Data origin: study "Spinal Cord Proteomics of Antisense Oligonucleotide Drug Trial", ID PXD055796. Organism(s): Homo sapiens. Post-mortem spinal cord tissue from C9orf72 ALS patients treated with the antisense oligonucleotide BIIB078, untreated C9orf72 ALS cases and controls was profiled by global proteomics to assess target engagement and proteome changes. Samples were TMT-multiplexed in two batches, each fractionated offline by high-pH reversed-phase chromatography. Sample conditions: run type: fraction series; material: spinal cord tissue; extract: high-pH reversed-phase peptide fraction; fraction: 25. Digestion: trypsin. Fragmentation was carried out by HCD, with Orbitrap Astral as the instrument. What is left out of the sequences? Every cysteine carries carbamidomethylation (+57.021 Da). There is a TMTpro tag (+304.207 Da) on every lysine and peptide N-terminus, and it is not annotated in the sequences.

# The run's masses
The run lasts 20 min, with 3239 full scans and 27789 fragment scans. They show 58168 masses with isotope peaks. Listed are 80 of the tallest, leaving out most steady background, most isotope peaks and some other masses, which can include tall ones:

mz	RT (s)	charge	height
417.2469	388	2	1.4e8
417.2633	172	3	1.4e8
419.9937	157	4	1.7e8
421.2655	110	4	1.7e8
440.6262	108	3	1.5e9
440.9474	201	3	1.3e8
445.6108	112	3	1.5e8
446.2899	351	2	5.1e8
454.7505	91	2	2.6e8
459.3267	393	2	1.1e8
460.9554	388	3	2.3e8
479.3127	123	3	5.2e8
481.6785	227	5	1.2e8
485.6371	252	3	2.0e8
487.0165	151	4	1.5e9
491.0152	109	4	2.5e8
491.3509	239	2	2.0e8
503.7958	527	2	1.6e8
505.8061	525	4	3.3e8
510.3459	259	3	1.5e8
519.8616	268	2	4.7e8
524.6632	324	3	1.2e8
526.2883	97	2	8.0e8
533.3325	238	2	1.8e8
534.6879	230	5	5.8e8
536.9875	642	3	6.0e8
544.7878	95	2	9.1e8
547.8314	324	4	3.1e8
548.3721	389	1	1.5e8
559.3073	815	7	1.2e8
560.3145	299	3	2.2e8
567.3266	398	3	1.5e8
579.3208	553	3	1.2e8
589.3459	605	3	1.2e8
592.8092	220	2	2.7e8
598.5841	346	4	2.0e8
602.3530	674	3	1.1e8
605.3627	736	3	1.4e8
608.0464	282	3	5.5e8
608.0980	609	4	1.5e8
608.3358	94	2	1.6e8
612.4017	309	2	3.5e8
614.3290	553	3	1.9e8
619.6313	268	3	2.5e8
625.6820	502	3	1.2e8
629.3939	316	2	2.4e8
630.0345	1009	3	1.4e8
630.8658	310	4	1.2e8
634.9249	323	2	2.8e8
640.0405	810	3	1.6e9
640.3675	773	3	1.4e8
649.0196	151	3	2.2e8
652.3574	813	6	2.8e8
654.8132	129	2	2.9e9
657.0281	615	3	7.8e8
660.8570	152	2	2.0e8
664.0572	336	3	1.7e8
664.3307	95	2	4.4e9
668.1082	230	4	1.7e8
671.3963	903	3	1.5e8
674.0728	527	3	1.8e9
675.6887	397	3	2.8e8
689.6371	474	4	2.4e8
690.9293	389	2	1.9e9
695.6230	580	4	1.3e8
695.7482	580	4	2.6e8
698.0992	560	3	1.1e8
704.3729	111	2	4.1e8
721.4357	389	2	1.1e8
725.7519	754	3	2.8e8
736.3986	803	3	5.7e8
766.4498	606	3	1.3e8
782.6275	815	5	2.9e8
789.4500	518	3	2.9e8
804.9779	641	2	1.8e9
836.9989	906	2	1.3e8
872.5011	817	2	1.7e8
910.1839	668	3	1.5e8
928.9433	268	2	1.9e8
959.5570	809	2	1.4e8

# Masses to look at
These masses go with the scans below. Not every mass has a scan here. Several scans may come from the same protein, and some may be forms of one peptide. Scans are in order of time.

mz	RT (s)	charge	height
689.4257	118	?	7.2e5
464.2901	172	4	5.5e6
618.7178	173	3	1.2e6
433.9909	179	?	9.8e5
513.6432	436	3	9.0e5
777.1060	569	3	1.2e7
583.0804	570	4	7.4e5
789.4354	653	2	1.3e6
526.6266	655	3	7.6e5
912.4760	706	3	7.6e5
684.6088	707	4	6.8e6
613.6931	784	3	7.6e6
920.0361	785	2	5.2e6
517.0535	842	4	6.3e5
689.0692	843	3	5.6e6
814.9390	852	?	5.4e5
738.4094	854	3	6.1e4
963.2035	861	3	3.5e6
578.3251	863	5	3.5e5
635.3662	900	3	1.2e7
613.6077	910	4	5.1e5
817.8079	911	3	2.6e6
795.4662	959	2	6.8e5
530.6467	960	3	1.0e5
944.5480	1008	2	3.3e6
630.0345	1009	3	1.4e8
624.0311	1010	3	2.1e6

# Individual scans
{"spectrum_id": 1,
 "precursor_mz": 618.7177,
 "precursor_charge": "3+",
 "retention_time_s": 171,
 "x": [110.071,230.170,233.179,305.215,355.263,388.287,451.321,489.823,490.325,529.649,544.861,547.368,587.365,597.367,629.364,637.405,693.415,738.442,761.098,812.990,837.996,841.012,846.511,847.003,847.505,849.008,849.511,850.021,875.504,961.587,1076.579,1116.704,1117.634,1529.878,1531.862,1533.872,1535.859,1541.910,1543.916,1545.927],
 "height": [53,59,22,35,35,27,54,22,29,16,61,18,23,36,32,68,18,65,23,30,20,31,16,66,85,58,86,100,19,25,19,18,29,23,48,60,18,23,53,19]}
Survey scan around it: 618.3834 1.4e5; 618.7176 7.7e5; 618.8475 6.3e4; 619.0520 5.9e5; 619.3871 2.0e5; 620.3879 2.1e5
What it could be: {"KLEHTWK": "secure"}
Protein: Phosphatidylinositol 4-phosphate 5-kinase type-1 gamma (PIP5K1C, O60331)
Labelled peaks: 451.321 -> y1+; 637.405 -> y2+; 738.442 -> y3+; 875.504 -> y4+; 1117.634 -> y6+; 490.325 -> b3++; 1116.704 -> b4+; 693.415 -> b6-H2O++; 110.071 -> immonium H; 305.215 -> cleaved tag

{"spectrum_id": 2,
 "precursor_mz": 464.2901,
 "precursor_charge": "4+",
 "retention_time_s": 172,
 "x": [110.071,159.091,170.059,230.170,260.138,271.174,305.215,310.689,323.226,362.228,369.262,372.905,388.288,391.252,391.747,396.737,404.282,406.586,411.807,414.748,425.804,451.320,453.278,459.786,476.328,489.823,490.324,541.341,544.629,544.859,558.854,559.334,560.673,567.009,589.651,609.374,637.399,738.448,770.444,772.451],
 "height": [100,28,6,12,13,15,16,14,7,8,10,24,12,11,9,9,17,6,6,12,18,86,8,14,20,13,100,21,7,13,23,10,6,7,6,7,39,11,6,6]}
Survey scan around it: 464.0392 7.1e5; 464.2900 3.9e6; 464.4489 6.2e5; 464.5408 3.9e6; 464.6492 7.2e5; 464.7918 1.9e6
Same neutral mass as scan 1, in a different charge state and at about the same time. The peaks in common include that scan's b3++, y1+, y2+ and y3+.
What it could be: {"KLEHTWK": "secure"}
Protein: Phosphatidylinositol 4-phosphate 5-kinase type-1 gamma (PIP5K1C, O60331)
Labelled peaks: 451.320 -> y1+; 637.399 -> y2+; 738.448 -> y3+; 369.262 -> b1++; 425.804 -> b2++; 490.324 -> b3++; 558.854 -> b4++; 372.905 -> b4+++; 609.374 -> b5++; 406.586 -> b5+++; 310.689 -> y2-NH3++; 459.786 -> precursor-H2O++++; 110.071 -> immonium H; 159.091 -> immonium W; 305.215 -> cleaved tag

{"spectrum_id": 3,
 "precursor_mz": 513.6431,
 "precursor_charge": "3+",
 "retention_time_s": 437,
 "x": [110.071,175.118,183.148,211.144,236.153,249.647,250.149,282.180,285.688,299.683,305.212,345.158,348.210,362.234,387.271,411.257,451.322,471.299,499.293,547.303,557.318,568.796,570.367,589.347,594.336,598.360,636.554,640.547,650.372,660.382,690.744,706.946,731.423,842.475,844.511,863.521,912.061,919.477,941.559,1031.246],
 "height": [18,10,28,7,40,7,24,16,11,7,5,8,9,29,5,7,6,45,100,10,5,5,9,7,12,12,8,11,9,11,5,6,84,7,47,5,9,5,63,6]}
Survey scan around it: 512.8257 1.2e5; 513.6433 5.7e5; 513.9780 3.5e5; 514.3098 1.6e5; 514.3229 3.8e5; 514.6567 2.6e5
What it could be: {"GHVPLALCVLR": "secure"}
Protein: Acyl-CoA synthetase short-chain family member 3, mitochondrial (ACSS3, Q9H6R3)
Labelled peaks: 175.118 -> y1+; 387.271 -> y3+; 547.303 -> y4+; 660.382 -> y5+; 731.423 -> y6+; 844.511 -> y7+; 941.559 -> y8+; 589.347 -> y10++; 362.234 -> b1+; 499.293 -> b2+; 250.149 -> b2++; 598.360 -> b3+; 299.683 -> b3++; 348.210 -> b4++; 471.299 -> a2+; 570.367 -> a3+; 183.148 -> int(PL-CO); 211.144 -> int(PL); 282.180 -> int(PLA); 345.158 -> int(ALC); 110.071 -> immonium H; 305.212 -> cleaved tag

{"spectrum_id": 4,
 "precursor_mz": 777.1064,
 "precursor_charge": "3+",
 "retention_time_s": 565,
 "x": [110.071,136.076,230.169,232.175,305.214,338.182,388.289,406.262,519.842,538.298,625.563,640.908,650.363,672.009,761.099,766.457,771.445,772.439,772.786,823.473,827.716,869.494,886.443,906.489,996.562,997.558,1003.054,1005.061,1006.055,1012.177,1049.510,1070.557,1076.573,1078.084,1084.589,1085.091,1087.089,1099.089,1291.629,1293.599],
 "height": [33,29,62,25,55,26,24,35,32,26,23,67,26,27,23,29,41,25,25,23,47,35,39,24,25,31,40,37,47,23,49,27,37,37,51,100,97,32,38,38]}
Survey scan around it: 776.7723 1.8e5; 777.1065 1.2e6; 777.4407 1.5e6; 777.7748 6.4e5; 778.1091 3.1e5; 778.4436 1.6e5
What it could be: {"TISKLEYSNFSIRY": "probable"}
Protein: Acylphosphatase-2 (ACYP2, P14621)
Labelled peaks: 338.182 -> y2+; 538.298 -> y4+; 886.443 -> y7+; 1049.510 -> y8+; 1291.629 -> y10+; 406.262 -> b1+; 519.842 -> b4++; 640.908 -> b6++; 996.562 -> b12++; 136.076 -> immonium Y; 305.214 -> cleaved tag

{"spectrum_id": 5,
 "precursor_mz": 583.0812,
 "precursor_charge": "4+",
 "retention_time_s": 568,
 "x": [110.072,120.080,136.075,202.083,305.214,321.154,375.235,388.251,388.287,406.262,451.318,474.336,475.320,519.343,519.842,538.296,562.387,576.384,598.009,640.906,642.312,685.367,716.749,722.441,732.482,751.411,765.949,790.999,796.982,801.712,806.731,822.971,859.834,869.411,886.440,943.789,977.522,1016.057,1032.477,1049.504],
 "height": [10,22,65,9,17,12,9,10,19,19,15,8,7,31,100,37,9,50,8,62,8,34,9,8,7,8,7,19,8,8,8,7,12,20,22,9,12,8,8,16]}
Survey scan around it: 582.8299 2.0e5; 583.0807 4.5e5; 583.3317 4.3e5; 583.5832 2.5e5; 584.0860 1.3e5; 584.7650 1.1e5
The same neutral mass as scan 4, at another charge and at about the same time. Recurring here: that scan's b1+, b4++, b6++, y4+, y7+ and y8+.
What it could be: {"TISKLEYSNFSIRY": "secure"}
Protein: Acylphosphatase-2 (ACYP2, P14621)
Labelled peaks: 538.296 -> y4+; 685.367 -> y5+; 886.440 -> y7+; 1049.504 -> y8+; 406.262 -> b1+; 519.343 -> b2+; 519.842 -> b4++; 576.384 -> b5++; 640.906 -> b6++; 722.441 -> b7++; 765.949 -> b8++; 822.971 -> b9++; 716.749 -> b13+++; 321.154 -> y2-NH3+; 869.411 -> y7-NH3+; 1032.477 -> y8-NH3+; 202.083 -> int(SN); 120.080 -> immonium F; 136.075 -> immonium Y; 305.214 -> cleaved tag

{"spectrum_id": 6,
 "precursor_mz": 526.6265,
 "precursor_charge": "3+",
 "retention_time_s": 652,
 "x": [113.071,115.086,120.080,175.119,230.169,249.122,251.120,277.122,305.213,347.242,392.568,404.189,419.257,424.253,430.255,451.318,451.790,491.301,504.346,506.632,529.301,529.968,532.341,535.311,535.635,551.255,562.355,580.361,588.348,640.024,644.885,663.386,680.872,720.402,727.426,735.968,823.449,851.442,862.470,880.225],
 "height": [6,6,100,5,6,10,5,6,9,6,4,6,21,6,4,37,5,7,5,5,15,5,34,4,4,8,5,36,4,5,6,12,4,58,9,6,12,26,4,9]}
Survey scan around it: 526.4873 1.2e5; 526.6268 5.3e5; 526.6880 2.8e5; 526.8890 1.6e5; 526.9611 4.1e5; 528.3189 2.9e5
What it could be: {"NLMGMFEK": "secure"}
Protein: Rab GDP dissociation inhibitor alpha (GDI1, P31150)
Labelled peaks: 451.318 -> y1+; 580.361 -> y2+; 727.426 -> y3+; 419.257 -> b1+; 532.341 -> b2+; 663.386 -> b3+; 720.402 -> b4+; 851.442 -> b5+; 562.355 -> y2-H2O+; 504.346 -> a2+; 823.449 -> a5+; 120.080 -> immonium F; 305.213 -> cleaved tag

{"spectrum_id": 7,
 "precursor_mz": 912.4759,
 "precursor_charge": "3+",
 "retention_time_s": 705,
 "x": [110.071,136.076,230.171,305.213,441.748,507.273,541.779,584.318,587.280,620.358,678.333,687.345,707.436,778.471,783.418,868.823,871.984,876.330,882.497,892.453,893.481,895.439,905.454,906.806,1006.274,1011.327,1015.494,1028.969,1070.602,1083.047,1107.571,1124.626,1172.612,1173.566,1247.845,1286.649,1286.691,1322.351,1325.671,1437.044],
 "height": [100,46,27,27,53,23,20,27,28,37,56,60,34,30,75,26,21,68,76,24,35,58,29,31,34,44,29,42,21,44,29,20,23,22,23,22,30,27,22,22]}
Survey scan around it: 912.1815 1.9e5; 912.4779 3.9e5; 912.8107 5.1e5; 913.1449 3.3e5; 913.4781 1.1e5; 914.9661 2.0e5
What it could be: {"SDIYVCMISYAHNVAAQGK": "secure"}
Protein: Rab GDP dissociation inhibitor alpha (GDI1, P31150)
Labelled peaks: 707.436 -> y4+; 778.471 -> y5+; 1172.612 -> y18++; 507.273 -> b2+; 620.358 -> b3+; 783.418 -> b4+; 882.497 -> b5+; 1173.566 -> b7+; 1286.649 -> b8+; 906.806 -> precursor-NH3+++; 110.071 -> immonium H; 136.076 -> immonium Y; 305.213 -> cleaved tag

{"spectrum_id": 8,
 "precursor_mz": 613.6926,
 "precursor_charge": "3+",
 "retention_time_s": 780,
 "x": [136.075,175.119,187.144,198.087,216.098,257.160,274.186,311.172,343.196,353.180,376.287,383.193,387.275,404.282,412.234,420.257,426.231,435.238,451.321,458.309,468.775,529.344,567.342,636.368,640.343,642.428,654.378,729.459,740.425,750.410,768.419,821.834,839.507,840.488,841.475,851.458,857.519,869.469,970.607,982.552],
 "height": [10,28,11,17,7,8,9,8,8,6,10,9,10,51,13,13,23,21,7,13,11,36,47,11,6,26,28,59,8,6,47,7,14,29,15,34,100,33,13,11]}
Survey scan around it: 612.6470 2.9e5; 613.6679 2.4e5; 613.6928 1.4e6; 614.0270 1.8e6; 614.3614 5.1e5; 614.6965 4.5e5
What it could be: {"VYSNTIQSLAAIVR": "secure"}
Protein: Guanine nucleotide-binding protein G(o) subunit alpha (GNAO1, P09471)
Labelled peaks: 175.119 -> y1+; 274.186 -> y2+; 387.275 -> y3+; 458.309 -> y4+; 529.344 -> y5+; 642.428 -> y6+; 729.459 -> y7+; 857.519 -> y8+; 970.607 -> y9+; 404.282 -> b1+; 567.342 -> b2+; 654.378 -> b3+; 768.419 -> b4+; 869.469 -> b5+; 982.552 -> b6+; 257.160 -> y2-NH3+; 839.507 -> y8-H2O+; 840.488 -> y8-NH3+; 420.257 -> y8-H2O++; 636.368 -> b3-H2O+; 750.410 -> b4-H2O+; 851.458 -> b5-H2O+; 376.287 -> a1+; 740.425 -> a4+; 841.475 -> a5+; 198.087 -> int(NT-H2O); 216.098 -> int(NT); 343.196 -> int(TIQ); 136.075 -> immonium Y

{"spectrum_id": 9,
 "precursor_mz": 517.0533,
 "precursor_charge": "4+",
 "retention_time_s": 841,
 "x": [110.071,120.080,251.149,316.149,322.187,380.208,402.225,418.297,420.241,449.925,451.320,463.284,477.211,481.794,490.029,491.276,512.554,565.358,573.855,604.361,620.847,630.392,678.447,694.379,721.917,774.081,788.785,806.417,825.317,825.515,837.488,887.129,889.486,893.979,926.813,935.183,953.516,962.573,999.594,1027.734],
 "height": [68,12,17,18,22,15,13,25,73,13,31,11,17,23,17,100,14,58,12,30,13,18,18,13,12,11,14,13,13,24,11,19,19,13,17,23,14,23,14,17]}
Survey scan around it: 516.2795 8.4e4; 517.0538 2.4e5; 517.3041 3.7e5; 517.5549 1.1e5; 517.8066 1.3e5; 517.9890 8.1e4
What it could be: {"DALSDLALHFLNK": "secure"}
Protein: T-complex protein 1 subunit delta (CCT4, P50991)
Labelled peaks: 451.320 -> y1+; 565.358 -> y2+; 678.447 -> y3+; 825.515 -> y4+; 962.573 -> y5+; 481.794 -> y5++; 573.855 -> y7++; 630.392 -> y8++; 420.241 -> b1+; 491.276 -> b2+; 604.361 -> b3+; 806.417 -> b5+; 620.847 -> b9++; 694.379 -> b10++; 463.284 -> a2+; 512.554 -> precursor-H2O++++; 251.149 -> int(LH); 316.149 -> int(LSD); 322.187 -> int(ALH); 110.071 -> immonium H; 120.080 -> immonium F

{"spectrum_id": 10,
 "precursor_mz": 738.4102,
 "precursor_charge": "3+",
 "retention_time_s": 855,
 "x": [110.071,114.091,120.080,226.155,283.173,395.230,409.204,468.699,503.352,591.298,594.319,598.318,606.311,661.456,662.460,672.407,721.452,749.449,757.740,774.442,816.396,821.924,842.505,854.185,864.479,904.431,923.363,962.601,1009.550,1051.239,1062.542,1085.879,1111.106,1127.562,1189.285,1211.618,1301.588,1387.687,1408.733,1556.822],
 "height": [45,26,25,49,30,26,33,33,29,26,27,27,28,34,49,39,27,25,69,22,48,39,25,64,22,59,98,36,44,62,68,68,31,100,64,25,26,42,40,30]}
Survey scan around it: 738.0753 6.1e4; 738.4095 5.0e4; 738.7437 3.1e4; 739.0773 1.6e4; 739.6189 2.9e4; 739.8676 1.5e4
What it could be: {"YPLAPGVPLPSPQDLMGR at M+1": "uncertain"}
Protein: 1-phosphatidylinositol 4,5-bisphosphate phosphodiesterase beta-3 (PLCB3, Q01970), if the peptide is right
Labelled peaks: 591.298 -> y5+; 816.396 -> y7+; 749.449 -> b4+; 721.452 -> a4+

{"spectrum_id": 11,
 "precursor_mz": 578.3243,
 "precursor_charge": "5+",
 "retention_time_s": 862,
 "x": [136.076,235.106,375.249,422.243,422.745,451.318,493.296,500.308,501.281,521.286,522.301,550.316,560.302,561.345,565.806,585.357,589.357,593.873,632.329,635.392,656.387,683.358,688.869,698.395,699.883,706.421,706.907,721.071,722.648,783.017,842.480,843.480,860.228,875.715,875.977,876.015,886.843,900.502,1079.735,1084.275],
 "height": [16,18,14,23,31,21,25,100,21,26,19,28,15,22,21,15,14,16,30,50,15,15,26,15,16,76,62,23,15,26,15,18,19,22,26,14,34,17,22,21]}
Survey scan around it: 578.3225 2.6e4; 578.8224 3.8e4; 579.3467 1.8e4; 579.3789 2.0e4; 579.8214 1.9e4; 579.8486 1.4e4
What it could be: {"KFDLGQDVIDFTGHALALYR": "secure"}
Protein: Rab GDP dissociation inhibitor alpha (GDI1, P31150) (or a close relative)
Labelled peaks: 522.301 -> y4+; 635.392 -> y5+; 706.421 -> y6+; 843.480 -> y7+; 422.243 -> y7++; 900.502 -> y8+; 501.281 -> y9++; 632.329 -> y11++; 688.869 -> y12++; 500.308 -> b3++; 585.357 -> b5++; 706.907 -> b7++; 565.806 -> y10-H2O++; 698.395 -> b7-NH3++; 722.648 -> precursor++++; 136.076 -> immonium Y

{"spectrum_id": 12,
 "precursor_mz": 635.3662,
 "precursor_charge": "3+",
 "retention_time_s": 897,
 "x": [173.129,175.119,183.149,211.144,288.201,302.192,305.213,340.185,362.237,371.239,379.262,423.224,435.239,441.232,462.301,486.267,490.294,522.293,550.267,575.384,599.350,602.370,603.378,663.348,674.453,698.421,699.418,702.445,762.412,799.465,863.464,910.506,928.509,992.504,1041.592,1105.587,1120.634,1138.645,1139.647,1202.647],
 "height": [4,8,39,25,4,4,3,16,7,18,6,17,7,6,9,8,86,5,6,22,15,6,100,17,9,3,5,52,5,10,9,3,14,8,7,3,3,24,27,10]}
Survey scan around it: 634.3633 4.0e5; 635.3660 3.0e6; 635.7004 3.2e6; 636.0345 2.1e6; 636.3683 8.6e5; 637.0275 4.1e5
What it could be: {"GQLVPLETVLDM[Oxidation]LR": "secure"}
Protein: Adenylate kinase isoenzyme 1 (AK1, P00568)
Labelled peaks: 175.119 -> y1+; 288.201 -> y2+; 435.239 -> y3+; 550.267 -> y4+; 663.348 -> y5+; 762.412 -> y6+; 863.464 -> y7+; 992.504 -> y8+; 1105.587 -> y9+; 1202.647 -> y10+; 362.237 -> b1+; 490.294 -> b2+; 603.378 -> b3+; 702.445 -> b4+; 371.239 -> y3-CH4SO+; 486.267 -> y4-CH4SO+; 599.350 -> y5-CH4SO+; 698.421 -> y6-CH4SO+; 799.465 -> y7-CH4SO+; 423.224 -> y7-H2O++; 928.509 -> y8-CH4SO+; 1041.592 -> y9-CH4SO+; 1138.645 -> y10-CH4SO+; 462.301 -> a2+; 575.384 -> a3+; 674.453 -> a4+; 183.149 -> int(PL-CO); 211.144 -> int(PL); 340.185 -> int(PLE); 441.232 -> int(PLET); 305.213 -> cleaved tag; 1139.647 -> y10-CH4SO+ M+1

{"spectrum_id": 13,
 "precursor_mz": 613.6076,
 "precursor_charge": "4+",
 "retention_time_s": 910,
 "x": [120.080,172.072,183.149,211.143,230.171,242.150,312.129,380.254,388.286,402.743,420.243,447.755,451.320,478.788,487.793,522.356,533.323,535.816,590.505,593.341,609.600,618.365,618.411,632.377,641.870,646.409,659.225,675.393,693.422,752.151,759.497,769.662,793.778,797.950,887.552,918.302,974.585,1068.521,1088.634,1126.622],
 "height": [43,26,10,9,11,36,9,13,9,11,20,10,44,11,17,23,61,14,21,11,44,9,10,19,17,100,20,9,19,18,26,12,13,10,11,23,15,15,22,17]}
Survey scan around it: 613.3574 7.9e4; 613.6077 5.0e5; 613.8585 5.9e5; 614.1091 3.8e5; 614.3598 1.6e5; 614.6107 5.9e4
What it could be: {"DIILQSNPLLEAFGNAK": "secure"}
Protein: Unconventional myosin-Ie (MYO1E, Q12965) (or a close relative)
Labelled peaks: 451.320 -> y1+; 522.356 -> y2+; 693.422 -> y4+; 420.243 -> b1+; 533.323 -> b2+; 646.409 -> b3+; 759.497 -> b4+; 887.552 -> b5+; 974.585 -> b6+; 1088.634 -> b7+; 447.755 -> y6-NH3++; 618.411 -> a3+; 172.072 -> int(GN); 183.149 -> int(PL-CO); 211.143 -> int(PL); 242.150 -> int(LQ); 120.080 -> immonium F

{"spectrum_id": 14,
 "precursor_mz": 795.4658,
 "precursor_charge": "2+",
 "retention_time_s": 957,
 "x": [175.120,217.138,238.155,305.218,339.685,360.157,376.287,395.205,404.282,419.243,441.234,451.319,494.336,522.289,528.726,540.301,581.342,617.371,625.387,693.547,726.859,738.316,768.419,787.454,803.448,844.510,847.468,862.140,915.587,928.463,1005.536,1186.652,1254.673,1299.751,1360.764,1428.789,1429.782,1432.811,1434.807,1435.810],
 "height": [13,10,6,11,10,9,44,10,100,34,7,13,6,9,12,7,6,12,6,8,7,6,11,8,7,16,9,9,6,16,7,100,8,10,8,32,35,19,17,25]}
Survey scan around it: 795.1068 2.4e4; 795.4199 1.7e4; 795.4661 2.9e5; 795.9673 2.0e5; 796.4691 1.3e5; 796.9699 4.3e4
What it could be: {"VPLETVLDMLR": "secure"}
Protein: Adenylate kinase isoenzyme 1 (AK1, P00568)
Labelled peaks: 175.120 -> y1+; 419.243 -> y3+; 847.468 -> y7+; 1186.652 -> y10+; 404.282 -> b1+; 844.510 -> b5+; 376.287 -> a1+; 360.157 -> int(LDM); 441.234 -> int(PLET); 540.301 -> int(PLETV)

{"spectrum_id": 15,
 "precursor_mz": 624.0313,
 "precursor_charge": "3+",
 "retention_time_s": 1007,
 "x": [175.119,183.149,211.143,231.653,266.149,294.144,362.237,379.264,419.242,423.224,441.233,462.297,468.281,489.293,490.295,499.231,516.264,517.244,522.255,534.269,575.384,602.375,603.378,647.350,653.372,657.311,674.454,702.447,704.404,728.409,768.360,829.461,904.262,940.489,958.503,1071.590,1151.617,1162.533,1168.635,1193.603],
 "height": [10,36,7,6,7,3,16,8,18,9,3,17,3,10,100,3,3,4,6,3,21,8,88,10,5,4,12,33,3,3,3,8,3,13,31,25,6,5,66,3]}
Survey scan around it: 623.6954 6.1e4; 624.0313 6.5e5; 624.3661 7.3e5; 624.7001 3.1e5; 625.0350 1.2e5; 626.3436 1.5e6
Compared with scan 12, this peptide measures about 34.00 Da lighter. The peaks in common include that scan's b1+, b2+, b3+, b4+ and y1+. Shifted by that mass: that scan's y7+ to 829.461, y8+ to 958.503, y9+ to 1071.590, y10+ to 1168.635.
What it could be: {"GQLVPLET[Dehydrated]VLDMLR": "favoured"}
Protein: Adenylate kinase isoenzyme 1 (AK1, P00568), if the peptide is right
Labelled peaks: 175.119 -> y1+; 419.242 -> y3+; 534.269 -> y4+; 647.350 -> y5+; 829.461 -> y7+; 958.503 -> y8+; 1071.590 -> y9+; 1168.635 -> y10+; 362.237 -> b1+; 490.295 -> b2+; 603.378 -> b3+; 702.447 -> b4+; 516.264 -> y4-H2O+; 517.244 -> y4-NH3+; 728.409 -> y6-H2O+; 940.489 -> y8-H2O+; 1151.617 -> y10-NH3+; 462.297 -> a2+; 575.384 -> a3+; 674.454 -> a4+; 183.149 -> int(PL-CO); 211.143 -> int(PL); 423.224 -> int(PLET[Dehydrated])

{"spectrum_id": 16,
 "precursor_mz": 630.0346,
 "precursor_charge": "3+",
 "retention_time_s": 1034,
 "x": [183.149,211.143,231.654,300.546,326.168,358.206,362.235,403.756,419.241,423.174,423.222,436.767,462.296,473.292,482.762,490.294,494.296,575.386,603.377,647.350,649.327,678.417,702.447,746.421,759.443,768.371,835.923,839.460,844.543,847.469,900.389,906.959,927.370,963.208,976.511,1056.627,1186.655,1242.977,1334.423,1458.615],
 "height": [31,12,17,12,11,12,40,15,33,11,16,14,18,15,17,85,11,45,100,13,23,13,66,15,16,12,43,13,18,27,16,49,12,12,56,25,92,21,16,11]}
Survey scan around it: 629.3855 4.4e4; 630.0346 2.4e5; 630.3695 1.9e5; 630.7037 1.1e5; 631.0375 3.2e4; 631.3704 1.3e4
Relative to scan 12, the neutral mass is about 15.99 Da lighter. The peaks in common include that scan's b1+, b2+, b3+ and b4+. Shifted by that mass: scan 12's y3+ to 419.241, y5+ to 647.350, y6+ to 746.421, y7+ to 847.469, y8+ to 976.511.
What it could be: {"GQLVPLETVLDMLR": "secure"}
Protein: Adenylate kinase isoenzyme 1 (AK1, P00568)
Labelled peaks: 419.241 -> y3+; 647.350 -> y5+; 746.421 -> y6+; 847.469 -> y7+; 976.511 -> y8+; 1186.655 -> y10+; 362.235 -> b1+; 490.294 -> b2+; 603.377 -> b3+; 702.447 -> b4+; 462.296 -> a2+; 575.386 -> a3+; 183.149 -> int(PL-CO); 211.143 -> int(PL)

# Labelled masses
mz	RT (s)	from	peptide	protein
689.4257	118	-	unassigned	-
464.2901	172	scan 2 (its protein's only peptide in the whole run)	KLEHTWK	PIP5K1C (rests on one peptide)
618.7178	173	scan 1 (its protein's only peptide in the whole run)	KLEHTWK	PIP5K1C (rests on one peptide)
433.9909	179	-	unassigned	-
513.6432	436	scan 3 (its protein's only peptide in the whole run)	GHVPLALCVLR	ACSS3 (rests on one peptide)
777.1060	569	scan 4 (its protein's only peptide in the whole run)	TISKLEYSNFSIRY	ACYP2 (rests on one peptide)
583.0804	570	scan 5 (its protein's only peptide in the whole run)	TISKLEYSNFSIRY	ACYP2 (rests on one peptide)
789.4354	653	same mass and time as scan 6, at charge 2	NLMGMFEK	GDI1
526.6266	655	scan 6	NLMGMFEK	GDI1
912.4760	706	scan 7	SDIYVCMISYAHNVAAQGK	GDI1
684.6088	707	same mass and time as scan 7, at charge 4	SDIYVCMISYAHNVAAQGK	GDI1
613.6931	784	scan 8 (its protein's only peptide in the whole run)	VYSNTIQSLAAIVR	GNAO1 (rests on one peptide)
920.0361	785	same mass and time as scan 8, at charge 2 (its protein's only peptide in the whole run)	VYSNTIQSLAAIVR	GNAO1 (rests on one peptide)
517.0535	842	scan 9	DALSDLALHFLNK	CCT4
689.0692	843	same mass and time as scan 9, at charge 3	DALSDLALHFLNK	CCT4
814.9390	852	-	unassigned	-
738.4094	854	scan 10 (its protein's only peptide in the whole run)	YPLAPGVPLPSPQDLMGR at M+1 (uncertain)	PLCB3, if the peptide is right (rests on one peptide)
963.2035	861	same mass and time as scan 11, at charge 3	KFDLGQDVIDFTGHALALYR	GDI1 (or a close relative)
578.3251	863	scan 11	KFDLGQDVIDFTGHALALYR	GDI1 (or a close relative)
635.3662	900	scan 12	GQLVPLETVLDM[Oxidation]LR	AK1
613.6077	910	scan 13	DIILQSNPLLEAFGNAK	MYO1E (or a close relative)
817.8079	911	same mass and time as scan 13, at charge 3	DIILQSNPLLEAFGNAK	MYO1E (or a close relative)
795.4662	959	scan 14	VPLETVLDMLR	AK1
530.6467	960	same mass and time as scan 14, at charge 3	VPLETVLDMLR	AK1
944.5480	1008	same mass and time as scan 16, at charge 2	GQLVPLETVLDMLR	AK1
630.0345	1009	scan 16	GQLVPLETVLDMLR	AK1
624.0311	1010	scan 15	GQLVPLET[Dehydrated]VLDMLR (uncertain)	AK1, if the peptide is right

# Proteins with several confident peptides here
- Scans 6, 7 and 11: 3 peptides of Rab GDP dissociation inhibitor alpha (GDI1, P31150). These scans cover residues 130-137, 174-193 and 330-348 of its 447 residues. 1 of the peptides could also come from a close relative.
- Scans 12, 14 and 16: 2 peptides of Adenylate kinase isoenzyme 1 (AK1, P00568). These scans cover residues 64-77 of its 194 residues. Scan 15 may belong here too.